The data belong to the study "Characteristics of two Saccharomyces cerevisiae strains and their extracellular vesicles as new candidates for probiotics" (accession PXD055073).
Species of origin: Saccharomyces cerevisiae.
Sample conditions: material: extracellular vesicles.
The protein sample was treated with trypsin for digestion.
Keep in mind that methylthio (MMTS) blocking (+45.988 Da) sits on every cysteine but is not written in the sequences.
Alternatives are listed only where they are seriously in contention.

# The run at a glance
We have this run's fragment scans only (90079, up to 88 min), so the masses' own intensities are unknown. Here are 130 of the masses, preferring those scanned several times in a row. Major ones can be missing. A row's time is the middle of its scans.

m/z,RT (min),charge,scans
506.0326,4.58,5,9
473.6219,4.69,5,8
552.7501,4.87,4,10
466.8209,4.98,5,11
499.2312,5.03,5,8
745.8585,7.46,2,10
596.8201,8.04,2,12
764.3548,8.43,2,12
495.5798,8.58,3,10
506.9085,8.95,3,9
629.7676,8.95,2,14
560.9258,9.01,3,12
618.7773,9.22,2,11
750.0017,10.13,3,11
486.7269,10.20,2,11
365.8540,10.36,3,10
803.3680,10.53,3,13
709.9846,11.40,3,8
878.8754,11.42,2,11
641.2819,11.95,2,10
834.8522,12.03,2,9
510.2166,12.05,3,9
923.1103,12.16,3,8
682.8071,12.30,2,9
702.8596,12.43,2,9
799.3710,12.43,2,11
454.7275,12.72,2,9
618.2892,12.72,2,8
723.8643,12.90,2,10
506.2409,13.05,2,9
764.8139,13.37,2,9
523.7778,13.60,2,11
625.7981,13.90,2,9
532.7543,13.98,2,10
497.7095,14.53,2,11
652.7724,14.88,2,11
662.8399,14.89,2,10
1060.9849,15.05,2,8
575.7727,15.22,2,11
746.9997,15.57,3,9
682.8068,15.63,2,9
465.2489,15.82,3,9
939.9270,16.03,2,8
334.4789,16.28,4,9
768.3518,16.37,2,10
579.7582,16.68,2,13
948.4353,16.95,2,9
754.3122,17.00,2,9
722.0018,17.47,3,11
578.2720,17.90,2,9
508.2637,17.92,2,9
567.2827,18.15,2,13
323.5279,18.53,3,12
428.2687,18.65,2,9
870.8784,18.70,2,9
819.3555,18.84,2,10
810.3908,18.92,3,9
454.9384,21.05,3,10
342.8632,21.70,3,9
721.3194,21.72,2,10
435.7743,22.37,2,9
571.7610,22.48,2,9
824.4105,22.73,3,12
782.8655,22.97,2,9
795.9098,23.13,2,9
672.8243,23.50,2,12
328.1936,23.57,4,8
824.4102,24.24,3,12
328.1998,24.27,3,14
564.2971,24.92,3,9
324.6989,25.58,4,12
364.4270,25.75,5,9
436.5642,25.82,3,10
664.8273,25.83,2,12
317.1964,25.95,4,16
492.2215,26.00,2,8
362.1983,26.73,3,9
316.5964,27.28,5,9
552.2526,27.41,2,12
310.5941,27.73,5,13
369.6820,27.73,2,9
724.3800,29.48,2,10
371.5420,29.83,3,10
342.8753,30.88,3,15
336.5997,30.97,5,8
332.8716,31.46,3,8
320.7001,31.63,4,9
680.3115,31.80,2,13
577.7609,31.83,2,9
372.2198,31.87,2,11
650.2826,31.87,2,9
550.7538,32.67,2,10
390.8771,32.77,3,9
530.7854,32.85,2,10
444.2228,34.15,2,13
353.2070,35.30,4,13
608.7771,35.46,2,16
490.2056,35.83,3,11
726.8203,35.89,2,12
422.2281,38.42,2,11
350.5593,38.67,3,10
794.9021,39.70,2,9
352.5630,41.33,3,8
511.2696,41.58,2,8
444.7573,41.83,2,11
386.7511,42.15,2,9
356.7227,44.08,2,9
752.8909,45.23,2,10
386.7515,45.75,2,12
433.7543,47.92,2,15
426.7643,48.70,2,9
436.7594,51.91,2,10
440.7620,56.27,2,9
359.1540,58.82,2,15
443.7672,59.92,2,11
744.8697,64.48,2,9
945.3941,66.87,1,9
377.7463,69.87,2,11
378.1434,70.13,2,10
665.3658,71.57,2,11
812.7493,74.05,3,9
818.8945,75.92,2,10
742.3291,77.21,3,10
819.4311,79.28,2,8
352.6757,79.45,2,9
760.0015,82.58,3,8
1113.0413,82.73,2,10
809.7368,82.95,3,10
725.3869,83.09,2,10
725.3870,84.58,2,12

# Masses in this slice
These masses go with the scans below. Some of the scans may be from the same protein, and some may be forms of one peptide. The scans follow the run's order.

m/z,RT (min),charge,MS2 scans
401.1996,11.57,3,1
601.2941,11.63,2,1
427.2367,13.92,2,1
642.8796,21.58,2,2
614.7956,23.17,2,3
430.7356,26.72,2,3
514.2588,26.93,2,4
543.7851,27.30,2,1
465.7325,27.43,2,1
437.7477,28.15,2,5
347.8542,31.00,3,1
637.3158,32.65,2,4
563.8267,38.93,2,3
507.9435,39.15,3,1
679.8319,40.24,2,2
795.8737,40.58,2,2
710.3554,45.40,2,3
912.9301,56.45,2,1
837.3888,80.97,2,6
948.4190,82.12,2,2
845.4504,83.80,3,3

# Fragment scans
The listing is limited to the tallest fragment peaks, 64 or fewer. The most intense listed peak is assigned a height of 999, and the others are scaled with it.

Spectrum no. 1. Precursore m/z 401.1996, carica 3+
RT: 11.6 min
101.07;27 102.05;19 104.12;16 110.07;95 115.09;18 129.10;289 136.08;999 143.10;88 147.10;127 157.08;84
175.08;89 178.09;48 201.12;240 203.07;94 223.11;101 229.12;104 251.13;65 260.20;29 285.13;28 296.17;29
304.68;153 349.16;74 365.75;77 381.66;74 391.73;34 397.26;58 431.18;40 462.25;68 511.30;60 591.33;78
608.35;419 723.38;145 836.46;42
Best candidate: YSDLDPNHIK, probability 99%
Protein: 5-methyltetrahydropteroyltriglutamate--homocysteine methyltransferase (MET6, P05694)
Matched peaks: Imm-H = 110.07, y1-H2O = 129.10, Imm-Y = 136.08, int. SD = 203.07, a2 = 223.11, int. DL = 229.12, y2 = 260.20, y5-NH3(2+) = 296.17, y5(2+) = 304.68, int. PNH = 349.16, y3 = 397.26, int. SDLD = 431.18, y4 = 511.30, y5-NH3 = 591.33, y5 = 608.35, y6 = 723.38, y7 = 836.46

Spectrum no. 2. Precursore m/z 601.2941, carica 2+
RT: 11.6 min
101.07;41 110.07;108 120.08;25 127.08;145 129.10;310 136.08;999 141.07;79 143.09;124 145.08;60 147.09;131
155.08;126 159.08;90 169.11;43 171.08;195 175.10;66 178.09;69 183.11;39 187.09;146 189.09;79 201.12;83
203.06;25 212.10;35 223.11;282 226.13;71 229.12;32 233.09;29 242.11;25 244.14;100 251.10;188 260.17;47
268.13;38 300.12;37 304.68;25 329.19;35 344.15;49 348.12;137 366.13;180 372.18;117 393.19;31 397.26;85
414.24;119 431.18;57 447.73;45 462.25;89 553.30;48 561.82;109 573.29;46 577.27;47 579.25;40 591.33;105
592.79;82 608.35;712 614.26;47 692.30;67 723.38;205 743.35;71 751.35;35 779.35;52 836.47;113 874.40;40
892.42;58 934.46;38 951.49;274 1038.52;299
Same neutral mass as scan 1, in a different charge state and at about the same time. The peaks in common include scan 1's y3, y5, y5(2+), y6 and y7.
Best candidate: YSDLDPNHIK, probability 99%
Protein: 5-methyltetrahydropteroyltriglutamate--homocysteine methyltransferase (MET6, P05694)
Matched peaks: Imm-H = 110.07, Imm-Y = 136.08, int. SD = 203.06, int. PN = 212.10, a2 = 223.11, b2-H2O = 233.09, b2 = 251.10, y5(2+) = 304.68, int. DLD = 344.15, b3-H2O = 348.12, b3 = 366.13, y3 = 397.26, int. SDLD = 431.18, int. PNHI = 462.25, y5-NH3 = 591.33, precursor-NH3(2+) = 592.79, y5 = 608.35, y6 = 723.38, y7 = 836.47, y8-NH3 = 934.46, y8 = 951.49, y9 = 1038.52

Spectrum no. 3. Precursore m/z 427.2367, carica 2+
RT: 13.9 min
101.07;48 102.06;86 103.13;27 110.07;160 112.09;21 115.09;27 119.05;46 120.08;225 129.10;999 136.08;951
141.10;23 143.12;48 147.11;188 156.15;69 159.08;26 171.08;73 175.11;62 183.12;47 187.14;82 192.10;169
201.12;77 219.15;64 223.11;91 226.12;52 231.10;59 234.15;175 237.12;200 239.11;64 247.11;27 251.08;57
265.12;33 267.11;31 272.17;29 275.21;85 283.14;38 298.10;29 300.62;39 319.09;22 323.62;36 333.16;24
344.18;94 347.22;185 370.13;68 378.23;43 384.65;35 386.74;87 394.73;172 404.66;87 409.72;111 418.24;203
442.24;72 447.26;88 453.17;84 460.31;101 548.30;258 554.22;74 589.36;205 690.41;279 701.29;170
Best candidate: YTEILSK, probability 98%
Protein: 5-methyltetrahydropteroyltriglutamate--homocysteine methyltransferase (MET6, P05694)
Matched peaks: Imm-E = 102.06, y1-H2O = 129.10, Imm-Y = 136.08, y2 = 234.15, a2 = 237.12, b2-H2O = 247.11, b2 = 265.12, int. TEI = 344.18, y3 = 347.22, precursor-H2O(2+) = 418.24, y4 = 460.31, y5 = 589.36, y6 = 690.41

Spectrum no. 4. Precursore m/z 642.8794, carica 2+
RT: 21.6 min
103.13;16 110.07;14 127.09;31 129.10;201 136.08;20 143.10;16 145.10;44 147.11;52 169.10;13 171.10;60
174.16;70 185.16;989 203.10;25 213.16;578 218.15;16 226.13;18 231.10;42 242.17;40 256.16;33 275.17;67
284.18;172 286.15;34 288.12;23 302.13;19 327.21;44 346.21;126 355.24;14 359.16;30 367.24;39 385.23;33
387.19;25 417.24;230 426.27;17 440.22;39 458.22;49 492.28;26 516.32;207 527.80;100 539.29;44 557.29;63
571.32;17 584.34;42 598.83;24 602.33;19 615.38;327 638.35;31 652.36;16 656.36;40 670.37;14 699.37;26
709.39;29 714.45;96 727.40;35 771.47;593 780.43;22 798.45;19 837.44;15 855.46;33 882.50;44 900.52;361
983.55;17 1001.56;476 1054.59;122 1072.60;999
Best candidate: VIATEGVVVAAGAK, probability 99%
Protein: Secreted protein CSS1 (CSS1, P40442)
Matched peaks: y1-H2O = 129.10, a2 = 185.16, int. TE-CO = 203.10, b2 = 213.16, y2 = 218.15, int. TE = 231.10, int. GVV = 256.16, y3 = 275.17, int. TEG = 288.12, int. ATE = 302.13, y4 = 346.21, int. GVVV = 355.24, b4-H2O = 367.24, int. TEGV = 387.19, y11-H2O(2+) = 492.28, y6 = 516.32, y12-H2O(2+) = 527.80, b6 = 571.32, y13-H2O(2+) = 584.34, y7 = 615.38, b7-H2O = 652.36, b7 = 670.37, y8 = 714.45, y9 = 771.47, y10-H2O = 882.50, y10 = 900.52, y11-H2O = 983.55, y11 = 1001.56, y12-H2O = 1054.59, y12 = 1072.60

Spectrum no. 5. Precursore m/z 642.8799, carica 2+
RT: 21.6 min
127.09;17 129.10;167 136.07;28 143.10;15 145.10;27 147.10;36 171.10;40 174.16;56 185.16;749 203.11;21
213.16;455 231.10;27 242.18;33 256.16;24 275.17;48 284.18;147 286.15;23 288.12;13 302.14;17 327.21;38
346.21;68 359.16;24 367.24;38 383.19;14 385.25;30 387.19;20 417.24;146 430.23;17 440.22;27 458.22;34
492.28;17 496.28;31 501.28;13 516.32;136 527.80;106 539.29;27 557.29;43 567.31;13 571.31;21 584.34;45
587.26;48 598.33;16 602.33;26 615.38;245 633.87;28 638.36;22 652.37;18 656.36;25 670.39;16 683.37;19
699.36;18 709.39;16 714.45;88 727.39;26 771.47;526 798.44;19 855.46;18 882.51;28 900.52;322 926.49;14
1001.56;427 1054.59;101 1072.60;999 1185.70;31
The same precursor as scan 4 and at about the same time. Shared peaks include that scan's y4, y6, y7, y8, y9, y10, y11 and y12.
Best candidate: VIATEGVVVAAGAK, probability 99%
Protein: Secreted protein CSS1 (CSS1, P40442)
Matched peaks: y1-H2O = 129.10, a2 = 185.16, b2 = 213.16, int. TE = 231.10, y3 = 275.17, int. TEG = 288.12, int. ATE = 302.14, y4 = 346.21, b4-H2O = 367.24, b4 = 385.25, int. TEGV = 387.19, y11-H2O(2+) = 492.28, b5-H2O = 496.28, y11(2+) = 501.28, y6 = 516.32, y12-H2O(2+) = 527.80, b6 = 571.31, y13-H2O(2+) = 584.34, y7 = 615.38, b7-H2O = 652.37, y8 = 714.45, y9 = 771.47, y10-H2O = 882.51, y10 = 900.52, y11 = 1001.56, y12-H2O = 1054.59, y12 = 1072.60

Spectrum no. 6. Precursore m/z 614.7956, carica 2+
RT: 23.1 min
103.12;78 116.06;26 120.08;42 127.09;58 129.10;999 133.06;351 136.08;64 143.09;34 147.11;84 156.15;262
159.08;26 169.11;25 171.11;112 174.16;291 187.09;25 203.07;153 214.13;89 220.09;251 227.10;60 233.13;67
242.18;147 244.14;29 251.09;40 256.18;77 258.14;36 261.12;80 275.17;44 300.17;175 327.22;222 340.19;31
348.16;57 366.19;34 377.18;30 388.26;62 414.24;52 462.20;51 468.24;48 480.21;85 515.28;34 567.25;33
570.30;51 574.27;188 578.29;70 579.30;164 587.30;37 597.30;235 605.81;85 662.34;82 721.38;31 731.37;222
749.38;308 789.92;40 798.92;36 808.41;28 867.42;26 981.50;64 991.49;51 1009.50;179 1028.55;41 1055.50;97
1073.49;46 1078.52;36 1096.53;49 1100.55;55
Best candidate: KGEVTFSPYSN, probability 99%
Protein: Secreted protein CSS1 (CSS1, P40442) (or a close relative)
Matched peaks: Imm-F = 120.08, y1 = 133.06, Imm-Y = 136.08, y2-NH3 = 203.07, y2 = 220.09, b5(2+) = 258.14, int. SPY = 348.16, b7-H2O(2+) = 366.19, b4 = 414.24, y4-H2O = 462.20, y4 = 480.21, b5 = 515.28, y5 = 567.25, b6 = 662.34, a7 = 721.38, b7-H2O = 731.37, b7 = 749.38, a9 = 981.50, b9-H2O = 991.49, b9 = 1009.50, b10-H2O = 1078.52, b10 = 1096.53

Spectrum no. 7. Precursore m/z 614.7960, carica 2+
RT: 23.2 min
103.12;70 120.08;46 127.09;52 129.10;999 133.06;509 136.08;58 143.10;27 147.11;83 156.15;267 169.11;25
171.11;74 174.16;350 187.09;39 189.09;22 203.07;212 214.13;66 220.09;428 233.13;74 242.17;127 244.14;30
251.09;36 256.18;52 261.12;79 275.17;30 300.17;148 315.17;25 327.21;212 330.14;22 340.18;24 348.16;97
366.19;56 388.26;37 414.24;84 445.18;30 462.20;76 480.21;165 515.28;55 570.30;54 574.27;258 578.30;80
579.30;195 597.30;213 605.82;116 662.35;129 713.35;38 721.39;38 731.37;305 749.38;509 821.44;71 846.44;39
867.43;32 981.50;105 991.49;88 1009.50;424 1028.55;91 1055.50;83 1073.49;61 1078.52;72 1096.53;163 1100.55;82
Same precursor as scan 6 and at about the same time. Shared peaks include scan 6's b5, b6, b7, b9, b10, y1, y2 and y4.
Best candidate: KGEVTFSPYSN, probability 99%
Protein: Secreted protein CSS1 (CSS1, P40442) (or a close relative)
Matched peaks: Imm-F = 120.08, y1 = 133.06, Imm-Y = 136.08, y2-NH3 = 203.07, y2 = 220.09, int. PY-CO = 233.13, int. PY = 261.12, b3 = 315.17, int. SPY-H2O = 330.14, int. SPY = 348.16, b7-H2O(2+) = 366.19, b4 = 414.24, y4-H2O = 462.20, y4 = 480.21, b5 = 515.28, b6 = 662.35, a7 = 721.39, b7-H2O = 731.37, b7 = 749.38, b8 = 846.44, a9 = 981.50, b9-H2O = 991.49, b9 = 1009.50, b10-H2O = 1078.52, b10 = 1096.53

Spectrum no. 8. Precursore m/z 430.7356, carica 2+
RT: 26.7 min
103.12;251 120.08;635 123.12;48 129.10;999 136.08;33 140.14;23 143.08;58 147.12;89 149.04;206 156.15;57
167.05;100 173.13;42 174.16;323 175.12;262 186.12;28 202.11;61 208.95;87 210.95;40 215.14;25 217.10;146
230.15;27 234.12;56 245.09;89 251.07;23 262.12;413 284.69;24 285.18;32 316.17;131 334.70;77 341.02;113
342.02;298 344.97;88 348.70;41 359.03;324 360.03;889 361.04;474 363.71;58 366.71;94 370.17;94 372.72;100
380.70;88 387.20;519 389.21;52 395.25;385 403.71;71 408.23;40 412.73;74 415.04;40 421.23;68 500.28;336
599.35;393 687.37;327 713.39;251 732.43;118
Best candidate: FNVIPDR, probability 99%
Protein: 5-methyltetrahydropteroyltriglutamate--homocysteine methyltransferase (MET6, P05694)
Matched peaks: Imm-F = 120.08, a2 = 234.12, b2-NH3 = 245.09, b2 = 262.12, y3-NH3 = 370.17, y3 = 387.20, y4 = 500.28, y5 = 599.35, y6 = 713.39

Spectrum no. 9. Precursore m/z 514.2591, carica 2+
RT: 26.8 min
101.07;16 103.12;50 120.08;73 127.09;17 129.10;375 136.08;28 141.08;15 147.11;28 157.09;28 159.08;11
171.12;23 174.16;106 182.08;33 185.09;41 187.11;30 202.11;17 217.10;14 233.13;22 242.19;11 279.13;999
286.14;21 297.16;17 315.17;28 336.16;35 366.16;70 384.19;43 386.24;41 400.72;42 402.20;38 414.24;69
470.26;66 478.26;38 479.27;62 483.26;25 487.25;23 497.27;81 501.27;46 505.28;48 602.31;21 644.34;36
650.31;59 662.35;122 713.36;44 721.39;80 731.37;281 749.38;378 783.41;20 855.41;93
Relative to scan 6, the neutral mass is about 201.07 Da lighter. Recurring here: that scan's b4, b6 and b7. Shifted by that mass: scan 6's y4 to 279.13 (y2 here).
Best candidate: KGEVTFSPY, probability 99%
Protein: Secreted protein CSS1 (CSS1, P40442) (or a close relative)
Matched peaks: Imm-F = 120.08, Imm-Y = 136.08, y1 = 182.08, int. SP = 185.09, y2 = 279.13, int. GEV = 286.14, b3-H2O = 297.16, b3 = 315.17, int. TFS = 336.16, y3 = 366.16, b4 = 414.24, b5-H2O = 497.27, b6-H2O = 644.34, b6 = 662.35, y6 = 713.36, a7 = 721.39, b7-H2O = 731.37, b7 = 749.38

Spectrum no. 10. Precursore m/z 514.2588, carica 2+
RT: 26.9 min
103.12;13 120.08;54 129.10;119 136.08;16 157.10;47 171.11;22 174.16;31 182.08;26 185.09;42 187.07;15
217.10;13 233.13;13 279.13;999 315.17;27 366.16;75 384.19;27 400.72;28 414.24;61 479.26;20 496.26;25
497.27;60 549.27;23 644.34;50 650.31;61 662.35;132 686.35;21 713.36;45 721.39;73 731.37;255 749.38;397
The same precursor as scan 9 and at about the same time. Shared peaks include that scan's b3, b4, b6, b7, y1, y2, y3 and y6.
Best candidate: KGEVTFSPY, probability 99%
Protein: Secreted protein CSS1 (CSS1, P40442) (or a close relative)
Matched peaks: Imm-F = 120.08, Imm-Y = 136.08, int. SP-CO = 157.10, y1 = 182.08, int. SP = 185.09, int. GE = 187.07, y2 = 279.13, b3 = 315.17, y3 = 366.16, b4 = 414.24, b5-H2O = 497.27, b6-H2O = 644.34, b6 = 662.35, y6 = 713.36, a7 = 721.39, b7-H2O = 731.37, b7 = 749.38

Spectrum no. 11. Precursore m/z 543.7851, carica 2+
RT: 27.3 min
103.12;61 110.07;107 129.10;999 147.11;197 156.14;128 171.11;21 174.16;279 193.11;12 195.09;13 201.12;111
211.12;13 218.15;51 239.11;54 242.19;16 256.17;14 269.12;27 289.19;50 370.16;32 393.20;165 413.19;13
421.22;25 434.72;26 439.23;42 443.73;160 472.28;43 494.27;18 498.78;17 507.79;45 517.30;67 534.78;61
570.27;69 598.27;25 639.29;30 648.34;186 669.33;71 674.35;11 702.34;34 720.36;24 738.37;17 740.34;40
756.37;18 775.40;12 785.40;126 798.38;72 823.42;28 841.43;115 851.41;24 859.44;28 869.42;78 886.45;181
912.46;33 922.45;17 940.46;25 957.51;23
Best candidate: SLTHMVEAAK, probability 99%
Protein: 5-methyltetrahydropteroyltriglutamate--homocysteine methyltransferase (MET6, P05694)
Matched peaks: Imm-H = 110.07, y1-H2O = 129.10, y1 = 147.11, b2 = 201.12, int. TH-CO = 211.12, y2 = 218.15, int. TH = 239.11, y3 = 289.19, int. THM = 370.16, y7(2+) = 393.20, b4-H2O = 421.22, y8-H2O(2+) = 434.72, b4 = 439.23, y8(2+) = 443.73, y5 = 517.30, precursor-H2O(2+) = 534.78, b5 = 570.27, y6 = 648.34, y7 = 785.40, b7 = 798.38, b8-H2O = 851.41, b8 = 869.42, y8 = 886.45, a9 = 912.46, b9-H2O = 922.45, b9 = 940.46

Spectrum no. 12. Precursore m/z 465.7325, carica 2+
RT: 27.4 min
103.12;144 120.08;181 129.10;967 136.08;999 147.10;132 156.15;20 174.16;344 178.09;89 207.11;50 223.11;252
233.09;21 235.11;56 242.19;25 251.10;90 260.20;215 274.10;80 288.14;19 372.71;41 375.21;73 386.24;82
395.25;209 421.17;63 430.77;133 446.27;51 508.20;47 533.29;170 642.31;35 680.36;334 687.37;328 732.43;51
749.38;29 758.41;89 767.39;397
Best candidate: YSFSADLK, probability 99%
Protein: Secreted protein CSS1 (CSS1, P40442)
Matched peaks: Imm-F = 120.08, y1-H2O = 129.10, Imm-Y = 136.08, int. SF-CO = 207.11, a2 = 223.11, b2-H2O = 233.09, int. SF = 235.11, y2-H2O = 242.19, b2 = 251.10, y2 = 260.20, int. SAD = 274.10, int. FSAD = 421.17, y4 = 446.27, y5 = 533.29, y6 = 680.36, y7-H2O = 749.38, y7 = 767.39

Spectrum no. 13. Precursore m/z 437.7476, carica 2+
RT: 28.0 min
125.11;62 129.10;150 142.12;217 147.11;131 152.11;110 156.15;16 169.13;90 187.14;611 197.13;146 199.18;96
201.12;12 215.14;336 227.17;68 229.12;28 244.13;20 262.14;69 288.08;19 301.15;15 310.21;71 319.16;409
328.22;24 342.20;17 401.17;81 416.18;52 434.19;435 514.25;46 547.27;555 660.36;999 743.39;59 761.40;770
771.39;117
Best candidate: LTLLDGDK, probability 99%
Protein: Secreted protein CSS1 (CSS1, P40442) (or a close relative)
Matched peaks: y1-H2O = 129.10, y1 = 147.11, a2 = 187.14, b2-H2O = 197.13, int. LL-CO = 199.18, b2 = 215.14, int. LL = 227.17, int. LD = 229.12, y2-H2O = 244.13, y2 = 262.14, int. DGD = 288.08, y3-H2O = 301.15, b3-H2O = 310.21, y3 = 319.16, b3 = 328.22, int. LLD = 342.20, int. LDGD = 401.17, y4-H2O = 416.18, y4 = 434.19, y5 = 547.27, y6 = 660.36, y7-H2O = 743.39, y7 = 761.40

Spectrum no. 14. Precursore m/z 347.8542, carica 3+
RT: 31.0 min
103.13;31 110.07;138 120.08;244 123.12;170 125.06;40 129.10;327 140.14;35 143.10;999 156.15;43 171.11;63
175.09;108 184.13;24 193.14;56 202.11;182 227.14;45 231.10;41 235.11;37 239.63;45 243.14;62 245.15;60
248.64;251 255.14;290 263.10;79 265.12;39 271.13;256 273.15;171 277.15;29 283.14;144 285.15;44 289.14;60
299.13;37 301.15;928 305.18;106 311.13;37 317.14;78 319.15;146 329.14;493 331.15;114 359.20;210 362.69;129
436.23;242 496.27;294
Best candidate: GLFDIHSPR, probability 99%
Protein: 5-methyltetrahydropteroyltriglutamate--homocysteine methyltransferase (MET6, P05694)
Matched peaks: Imm-H = 110.07, Imm-F = 120.08, b2 = 171.11, y4-H2O(2+) = 239.63, y4(2+) = 248.64, y5(2+) = 305.18, y3 = 359.20, y6(2+) = 362.69, y7(2+) = 436.23, y4 = 496.27

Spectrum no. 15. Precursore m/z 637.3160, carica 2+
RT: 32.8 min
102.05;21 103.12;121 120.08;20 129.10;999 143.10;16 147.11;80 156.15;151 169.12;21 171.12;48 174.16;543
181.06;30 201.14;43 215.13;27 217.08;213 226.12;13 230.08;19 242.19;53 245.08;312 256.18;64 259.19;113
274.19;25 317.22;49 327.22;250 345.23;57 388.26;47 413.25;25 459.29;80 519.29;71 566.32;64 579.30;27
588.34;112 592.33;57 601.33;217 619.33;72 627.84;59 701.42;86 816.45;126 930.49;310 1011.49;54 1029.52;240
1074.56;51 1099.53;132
Best candidate: DEVNDLEAAGIK, probability 99%
Protein: 5-methyltetrahydropteroyltriglutamate--homocysteine methyltransferase (MET6, P05694)
Matched peaks: Imm-E = 102.05, y1-H2O = 129.10, a2 = 217.08, y2-H2O = 242.19, b2 = 245.08, y3 = 317.22, y4 = 388.26, y5 = 459.29, y6 = 588.34, y7 = 701.42, y8 = 816.45, y9 = 930.49

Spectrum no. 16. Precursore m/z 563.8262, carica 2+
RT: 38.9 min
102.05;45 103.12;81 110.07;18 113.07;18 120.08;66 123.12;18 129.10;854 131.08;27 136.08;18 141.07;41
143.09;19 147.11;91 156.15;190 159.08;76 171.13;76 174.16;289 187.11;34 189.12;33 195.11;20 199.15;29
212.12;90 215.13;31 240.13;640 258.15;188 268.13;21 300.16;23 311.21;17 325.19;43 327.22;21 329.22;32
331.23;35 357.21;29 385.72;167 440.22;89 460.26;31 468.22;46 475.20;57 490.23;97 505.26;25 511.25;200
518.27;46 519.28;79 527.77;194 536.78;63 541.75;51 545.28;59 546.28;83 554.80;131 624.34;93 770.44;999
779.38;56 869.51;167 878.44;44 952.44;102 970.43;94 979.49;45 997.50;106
Best candidate: GTVVPNLDAIK, probability 99%
Protein: 5-methyltetrahydropteroyltriglutamate--homocysteine methyltransferase (MET6, P05694)
Matched peaks: y1-H2O = 129.10, b2-H2O = 141.07, y1 = 147.11, b2 = 159.08, b3-H2O = 240.13, b3 = 258.15, int. LDA = 300.16, int. PNL = 325.19, a4 = 329.22, y3 = 331.23, b4 = 357.21, y7(2+) = 385.72, int. PNLD = 440.22, int. PNLDA = 511.25, int. PNLDAI = 624.34, y7 = 770.44, y8 = 869.51

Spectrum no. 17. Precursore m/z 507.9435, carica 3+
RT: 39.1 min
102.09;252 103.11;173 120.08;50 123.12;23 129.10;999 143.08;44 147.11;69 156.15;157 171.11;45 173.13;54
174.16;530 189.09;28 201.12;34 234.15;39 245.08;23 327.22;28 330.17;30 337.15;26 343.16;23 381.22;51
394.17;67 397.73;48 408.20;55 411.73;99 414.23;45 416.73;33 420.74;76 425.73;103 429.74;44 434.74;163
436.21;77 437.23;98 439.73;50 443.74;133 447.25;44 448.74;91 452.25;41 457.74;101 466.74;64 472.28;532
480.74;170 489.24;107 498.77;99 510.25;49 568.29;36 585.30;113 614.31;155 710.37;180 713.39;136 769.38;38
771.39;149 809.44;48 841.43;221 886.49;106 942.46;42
Best candidate: KALDADVVSIEFSK, probability 90%
Protein: 5-methyltetrahydropteroyltriglutamate--homocysteine methyltransferase (MET6, P05694)
Matched peaks: Imm-F = 120.08, y1-H2O = 129.10, y1 = 147.11, y2 = 234.15, y3 = 381.22, y4 = 510.25, b6 = 614.31, y6 = 710.37, b7 = 713.39, y7 = 809.44

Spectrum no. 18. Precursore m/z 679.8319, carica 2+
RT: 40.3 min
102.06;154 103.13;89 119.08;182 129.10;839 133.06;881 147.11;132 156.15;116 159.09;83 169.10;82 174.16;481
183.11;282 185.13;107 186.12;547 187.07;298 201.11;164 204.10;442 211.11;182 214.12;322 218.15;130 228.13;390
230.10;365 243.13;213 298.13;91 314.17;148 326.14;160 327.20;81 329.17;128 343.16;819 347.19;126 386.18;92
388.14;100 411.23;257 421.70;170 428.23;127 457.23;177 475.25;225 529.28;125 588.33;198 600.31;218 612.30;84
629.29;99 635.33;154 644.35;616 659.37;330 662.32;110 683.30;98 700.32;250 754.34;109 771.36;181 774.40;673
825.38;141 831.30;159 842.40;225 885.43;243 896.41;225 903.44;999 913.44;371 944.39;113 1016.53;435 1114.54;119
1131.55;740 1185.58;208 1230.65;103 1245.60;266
Best candidate: NVSGQDVAAALEAN, probability 99%
Protein: 5-methyltetrahydropteroyltriglutamate--homocysteine methyltransferase (MET6, P05694)
Matched peaks: y1 = 133.06, y2-NH3 = 187.07, y2 = 204.10, b2 = 214.12, int. AAAL = 327.20, int. QDV = 343.16, int. SGQD = 388.14, b7-NH3 = 683.30, b7 = 700.32, b8-NH3 = 754.34, b8 = 771.36, b9-NH3 = 825.38, b9 = 842.40, b10-NH3 = 896.41, b10 = 913.44

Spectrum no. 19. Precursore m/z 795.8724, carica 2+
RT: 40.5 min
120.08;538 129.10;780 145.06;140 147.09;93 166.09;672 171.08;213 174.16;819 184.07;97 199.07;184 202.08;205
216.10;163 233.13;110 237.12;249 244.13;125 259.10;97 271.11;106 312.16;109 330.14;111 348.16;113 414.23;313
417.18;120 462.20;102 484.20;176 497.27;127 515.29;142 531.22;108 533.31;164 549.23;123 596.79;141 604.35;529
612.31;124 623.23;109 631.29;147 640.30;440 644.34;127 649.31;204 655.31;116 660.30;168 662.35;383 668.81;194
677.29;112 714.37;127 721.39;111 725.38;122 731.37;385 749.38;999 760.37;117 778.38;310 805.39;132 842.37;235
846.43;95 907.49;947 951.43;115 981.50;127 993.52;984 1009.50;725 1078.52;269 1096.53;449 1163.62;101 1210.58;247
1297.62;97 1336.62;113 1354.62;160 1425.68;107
Compared with scan 7, this peptide measures about 362.15 Da heavier. Recurring here: scan 7's b4, b5, b6, b7, b8, b9 and b10. Moved by the same mass: scan 7's y4 to 842.37 (y8 here).
Best candidate: KGEVTFSPYSNSGAF, probability 99%
Protein: Secreted protein CSS1 (CSS1, P40442) (or a close relative)
Matched peaks: Imm-F = 120.08, int. SG = 145.06, y1 = 166.09, int. SN-H2O = 184.07, int. SN = 202.08, int. SGA = 216.10, y2 = 237.12, int. NSG = 259.10, int. NSGA = 330.14, int. SPY = 348.16, b4 = 414.23, int. PYSN = 462.20, b5-H2O = 497.27, b5 = 515.29, int. PYSNS = 549.23, b11-H2O(2+) = 596.79, b12-H2O(2+) = 640.30, b6-H2O = 644.34, b12(2+) = 649.31, b6 = 662.35, b13-H2O(2+) = 668.81, b7-H2O = 731.37, b7 = 749.38, y8 = 842.37, b8 = 846.43, a9 = 981.50, b9 = 1009.50, b10-H2O = 1078.52, b10 = 1096.53, b11 = 1210.58, b12 = 1297.62, b13-H2O = 1336.62, b13 = 1354.62, b14 = 1425.68

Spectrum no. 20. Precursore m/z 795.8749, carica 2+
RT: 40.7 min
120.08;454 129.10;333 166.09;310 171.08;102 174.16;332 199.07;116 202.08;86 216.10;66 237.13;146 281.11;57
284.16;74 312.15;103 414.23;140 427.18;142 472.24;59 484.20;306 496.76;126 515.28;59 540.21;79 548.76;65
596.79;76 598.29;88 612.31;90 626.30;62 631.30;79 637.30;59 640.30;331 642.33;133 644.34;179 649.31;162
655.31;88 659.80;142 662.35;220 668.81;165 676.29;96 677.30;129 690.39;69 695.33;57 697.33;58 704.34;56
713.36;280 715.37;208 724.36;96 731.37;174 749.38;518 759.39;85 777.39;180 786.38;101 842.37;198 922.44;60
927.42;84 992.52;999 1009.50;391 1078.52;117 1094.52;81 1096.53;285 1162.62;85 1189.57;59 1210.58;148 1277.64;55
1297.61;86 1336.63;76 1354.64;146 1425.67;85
The same precursor as scan 19 and at about the same time. Recurring here: that scan's b11, b12, b12(2+), b13, b14, y1, y2 and y8.
Best candidate: KGEVTFSPYSNSGAF, probability 99%
Protein: Secreted protein CSS1 (CSS1, P40442) (or a close relative)
Matched peaks: Imm-F = 120.08, y1 = 166.09, int. SN = 202.08, int. SGA = 216.10, y2 = 237.13, b4 = 414.23, b5 = 515.28, b10(2+) = 548.76, b11-H2O(2+) = 596.79, b12-H2O(2+) = 640.30, b6-H2O = 644.34, b12(2+) = 649.31, b6 = 662.35, b13-H2O(2+) = 668.81, b14-H2O(2+) = 704.34, b7-H2O = 731.37, b7 = 749.38, y8 = 842.37, b9 = 1009.50, b10-H2O = 1078.52, b10 = 1096.53, b11 = 1210.58, b12 = 1297.61, b13-H2O = 1336.63, b13 = 1354.64, b14 = 1425.67

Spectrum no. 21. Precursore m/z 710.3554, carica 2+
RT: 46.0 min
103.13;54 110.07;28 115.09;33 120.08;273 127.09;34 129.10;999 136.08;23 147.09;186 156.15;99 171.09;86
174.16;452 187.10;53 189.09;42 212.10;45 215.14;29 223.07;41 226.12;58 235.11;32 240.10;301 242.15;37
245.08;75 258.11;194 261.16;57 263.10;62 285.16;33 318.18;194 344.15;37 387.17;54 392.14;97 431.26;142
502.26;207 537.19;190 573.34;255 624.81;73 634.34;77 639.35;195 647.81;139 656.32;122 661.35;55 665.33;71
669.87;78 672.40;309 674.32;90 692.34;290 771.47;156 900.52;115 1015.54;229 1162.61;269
Best candidate: EQFDEVVAAIGNK, probability 99%
Protein: 5-methyltetrahydropteroyltriglutamate--homocysteine methyltransferase (MET6, P05694)
Matched peaks: Imm-F = 120.08, b2-H2O = 240.10, b2 = 258.11, y2 = 261.16, int. IGN = 285.16, y3 = 318.18, int. DEV = 344.15, b3-H2O = 387.17, int. FDE = 392.14, y4 = 431.26, y6 = 573.34, y7 = 672.40, y8 = 771.47, y9 = 900.52, y10 = 1015.54, y11 = 1162.61

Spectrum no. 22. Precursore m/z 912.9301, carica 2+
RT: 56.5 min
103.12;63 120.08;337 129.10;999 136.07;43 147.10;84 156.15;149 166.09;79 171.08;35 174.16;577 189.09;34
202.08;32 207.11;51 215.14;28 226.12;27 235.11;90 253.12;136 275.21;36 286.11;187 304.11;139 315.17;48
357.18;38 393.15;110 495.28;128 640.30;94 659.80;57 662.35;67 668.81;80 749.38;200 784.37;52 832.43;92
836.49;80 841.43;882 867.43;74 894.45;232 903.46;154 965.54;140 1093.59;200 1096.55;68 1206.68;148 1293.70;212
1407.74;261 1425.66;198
Against scan 20, the neutral mass is about 234.11 Da heavier. The peaks in common include that scan's b6, b7, b10, b14 and y1.
Best candidate: KGEVTFSPYSNSGAFSF, probability 90%
Protein: Secreted protein CSS1 (CSS1, P40442) (or a close relative)
Matched peaks: Imm-F = 120.08, y1 = 166.09, y2-H2O = 235.11, y2 = 253.12, b3 = 315.17, b12-H2O(2+) = 640.30, b6 = 662.35, b13-H2O(2+) = 668.81, b7 = 749.38, b10 = 1096.55, b14 = 1425.66

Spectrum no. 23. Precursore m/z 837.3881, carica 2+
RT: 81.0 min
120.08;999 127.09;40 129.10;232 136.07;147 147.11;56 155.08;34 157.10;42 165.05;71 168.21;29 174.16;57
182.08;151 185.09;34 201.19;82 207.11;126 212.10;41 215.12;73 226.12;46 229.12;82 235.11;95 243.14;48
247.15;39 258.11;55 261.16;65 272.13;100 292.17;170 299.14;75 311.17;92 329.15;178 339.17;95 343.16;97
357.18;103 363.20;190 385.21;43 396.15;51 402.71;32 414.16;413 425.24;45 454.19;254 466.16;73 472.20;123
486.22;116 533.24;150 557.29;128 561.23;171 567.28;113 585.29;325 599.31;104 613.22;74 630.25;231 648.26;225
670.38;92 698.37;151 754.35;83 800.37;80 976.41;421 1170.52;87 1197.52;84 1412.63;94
Best candidate: EAGVDIIPSNDFSFY, probability 99%
Protein: 5-methyltetrahydropteroyltriglutamate--homocysteine methyltransferase (MET6, P05694)
Matched peaks: Imm-F = 120.08, int. GV-CO = 129.10, Imm-Y = 136.07, int. GV = 157.10, y1 = 182.08, int. PS = 185.09, int. FS-CO = 207.11, int. DI = 229.12, int. FS = 235.11, b3 = 258.11, int. GVD = 272.13, int. PSN = 299.14, y2 = 329.15, b4-H2O = 339.17, int. AGVD = 343.16, b4 = 357.18, int. GVDI = 385.21, int. PSND = 414.16, b5-H2O = 454.19, b5 = 472.20, a6 = 557.29, int. PSNDF = 561.23, b6-H2O = 567.28, b6 = 585.29, a7 = 670.38, b7 = 698.37, y8 = 976.41

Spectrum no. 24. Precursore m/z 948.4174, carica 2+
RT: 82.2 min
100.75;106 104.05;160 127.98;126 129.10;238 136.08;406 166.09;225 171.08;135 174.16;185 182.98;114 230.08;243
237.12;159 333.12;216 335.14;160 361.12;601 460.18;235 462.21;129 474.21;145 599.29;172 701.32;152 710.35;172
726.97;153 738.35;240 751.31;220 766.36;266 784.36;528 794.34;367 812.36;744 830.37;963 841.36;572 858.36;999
Best candidate: NDMVQYFGEQINGYAF, probability 90%
Protein: 5-methyltetrahydropteroyltriglutamate--homocysteine methyltransferase (MET6, P05694)
Matched peaks: Imm-M = 104.05, Imm-Y = 136.08, y1 = 166.09, b2 = 230.08, y2 = 237.12, a3 = 333.12, int. NGY = 335.14, b3 = 361.12, b4 = 460.18, b6 = 751.31

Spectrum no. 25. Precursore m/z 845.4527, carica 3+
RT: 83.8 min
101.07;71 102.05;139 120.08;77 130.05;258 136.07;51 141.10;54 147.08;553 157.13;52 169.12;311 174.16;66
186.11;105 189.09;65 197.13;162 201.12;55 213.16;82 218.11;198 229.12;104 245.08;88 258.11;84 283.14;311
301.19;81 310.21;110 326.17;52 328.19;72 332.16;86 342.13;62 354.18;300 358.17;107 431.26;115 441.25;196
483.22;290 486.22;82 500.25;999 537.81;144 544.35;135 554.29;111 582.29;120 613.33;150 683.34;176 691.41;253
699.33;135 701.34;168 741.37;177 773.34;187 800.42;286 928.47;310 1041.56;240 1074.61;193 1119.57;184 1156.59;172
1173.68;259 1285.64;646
Best candidate: LASAGATEVQIDEPVLVLDLPANAQ, probability 90%
Protein: 5-methyltetrahydropteroyltriglutamate--homocysteine methyltransferase (MET6, P05694)
Matched peaks: Imm-Q = 101.07, Imm-E = 102.05, y1-NH3 = 130.05, a2 = 157.13, int. PV = 197.13, int. EV-CO = 201.12, int. VL = 213.16, y2 = 218.11, int. EV = 229.12, int. DE = 245.08, int. PAN = 283.14, int. PVL = 310.21, int. EPV = 326.17, int. VLD = 328.19, y3 = 332.16, int. DEP = 342.13, int. PANA = 354.18, y5-NH3 = 483.22, int. QIDE = 486.22, y5 = 500.25, b7-H2O = 554.29, y6 = 613.33, b8-H2O = 683.34, b8 = 701.34, b9 = 800.42, b10 = 928.47, b11 = 1041.56, b12 = 1156.59, b13 = 1285.64

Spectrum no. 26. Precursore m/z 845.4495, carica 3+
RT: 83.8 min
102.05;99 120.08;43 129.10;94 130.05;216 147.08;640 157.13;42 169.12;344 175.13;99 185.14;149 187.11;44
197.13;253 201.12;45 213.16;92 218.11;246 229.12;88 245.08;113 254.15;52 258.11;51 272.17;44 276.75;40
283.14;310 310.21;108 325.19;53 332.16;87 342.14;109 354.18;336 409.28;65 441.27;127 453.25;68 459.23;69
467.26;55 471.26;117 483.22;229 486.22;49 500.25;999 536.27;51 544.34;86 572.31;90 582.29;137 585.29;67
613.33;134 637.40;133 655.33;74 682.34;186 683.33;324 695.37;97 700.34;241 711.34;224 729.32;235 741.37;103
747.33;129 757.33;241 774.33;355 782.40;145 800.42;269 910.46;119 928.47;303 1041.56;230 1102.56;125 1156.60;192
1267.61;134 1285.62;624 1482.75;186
Same precursor as scan 25 and at about the same time. The peaks in common include scan 25's b10, b11, b12, b13, y2, y3, y5 and y6.
Best candidate: LASAGATEVQIDEPVLVLDLPANAQ, probability 99%
Protein: 5-methyltetrahydropteroyltriglutamate--homocysteine methyltransferase (MET6, P05694)
Matched peaks: Imm-E = 102.05, y1-NH3 = 130.05, y1 = 147.08, a2 = 157.13, int. PV = 197.13, int. EV-CO = 201.12, int. VL = 213.16, y2 = 218.11, int. EV = 229.12, int. DE = 245.08, b3-H2O = 254.15, int. PAN = 283.14, int. PVL = 310.21, b4-H2O = 325.19, y3 = 332.16, int. PANA = 354.18, int. PVLV = 409.28, int. LVLD = 441.27, b6-H2O = 453.25, b6 = 471.26, y5-NH3 = 483.22, int. QIDE = 486.22, y5 = 500.25, b7 = 572.31, y6 = 613.33, b8-H2O = 683.33, y7-NH3 = 711.34, b9-H2O = 782.40, b9 = 800.42, b10-H2O = 910.46, b10 = 928.47, b11 = 1041.56, b12 = 1156.60, b13-H2O = 1267.61, b13 = 1285.62

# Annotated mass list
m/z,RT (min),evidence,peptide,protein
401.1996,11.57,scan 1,YSDLDPNHIK,MET6
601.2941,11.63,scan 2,YSDLDPNHIK,MET6
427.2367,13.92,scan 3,YTEILSK,MET6
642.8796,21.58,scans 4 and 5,VIATEGVVVAAGAK,CSS1
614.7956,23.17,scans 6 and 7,KGEVTFSPYSN,CSS1 (or a close relative)
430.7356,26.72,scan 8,FNVIPDR,MET6
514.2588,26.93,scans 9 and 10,KGEVTFSPY,CSS1 (or a close relative)
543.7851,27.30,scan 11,SLTHMVEAAK,MET6
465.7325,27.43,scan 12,YSFSADLK,CSS1
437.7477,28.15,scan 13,LTLLDGDK,CSS1 (or a close relative)
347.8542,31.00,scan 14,GLFDIHSPR,MET6
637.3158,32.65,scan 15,DEVNDLEAAGIK,MET6
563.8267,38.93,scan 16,GTVVPNLDAIK,MET6
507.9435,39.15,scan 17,KALDADVVSIEFSK,MET6
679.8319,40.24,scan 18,NVSGQDVAAALEAN,MET6
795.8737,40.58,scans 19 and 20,KGEVTFSPYSNSGAF,CSS1 (or a close relative)
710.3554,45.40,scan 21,EQFDEVVAAIGNK,MET6
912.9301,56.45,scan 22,KGEVTFSPYSNSGAFSF,CSS1 (or a close relative)
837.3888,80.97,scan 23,EAGVDIIPSNDFSFY,MET6
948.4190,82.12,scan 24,NDMVQYFGEQINGYAF,MET6
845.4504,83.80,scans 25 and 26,LASAGATEVQIDEPVLVLDLPANAQ,MET6

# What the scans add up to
- Scans 1, 2, 3, 8, 11, 14, 15, 16, 17, 18, 21, 23, 24, 25 and 26: 13 peptides of 5-methyltetrahydropteroyltriglutamate--homocysteine methyltransferase (MET6, P05694). These scans cover residues 52-66, 76-82, 197-228, 254-264, 280-292, 374-387, 501-516, 596-607, 658-680, 700-708 and 750-759 of its 767 residues.
- Scans 4, 5, 6, 7, 9, 10, 12, 13, 19, 20 and 22: 7 peptides of Secreted protein CSS1 (CSS1, P40442). These scans cover residues 324-353 and 420-436 of its 995 residues. 5 of the peptides could also come from a close relative.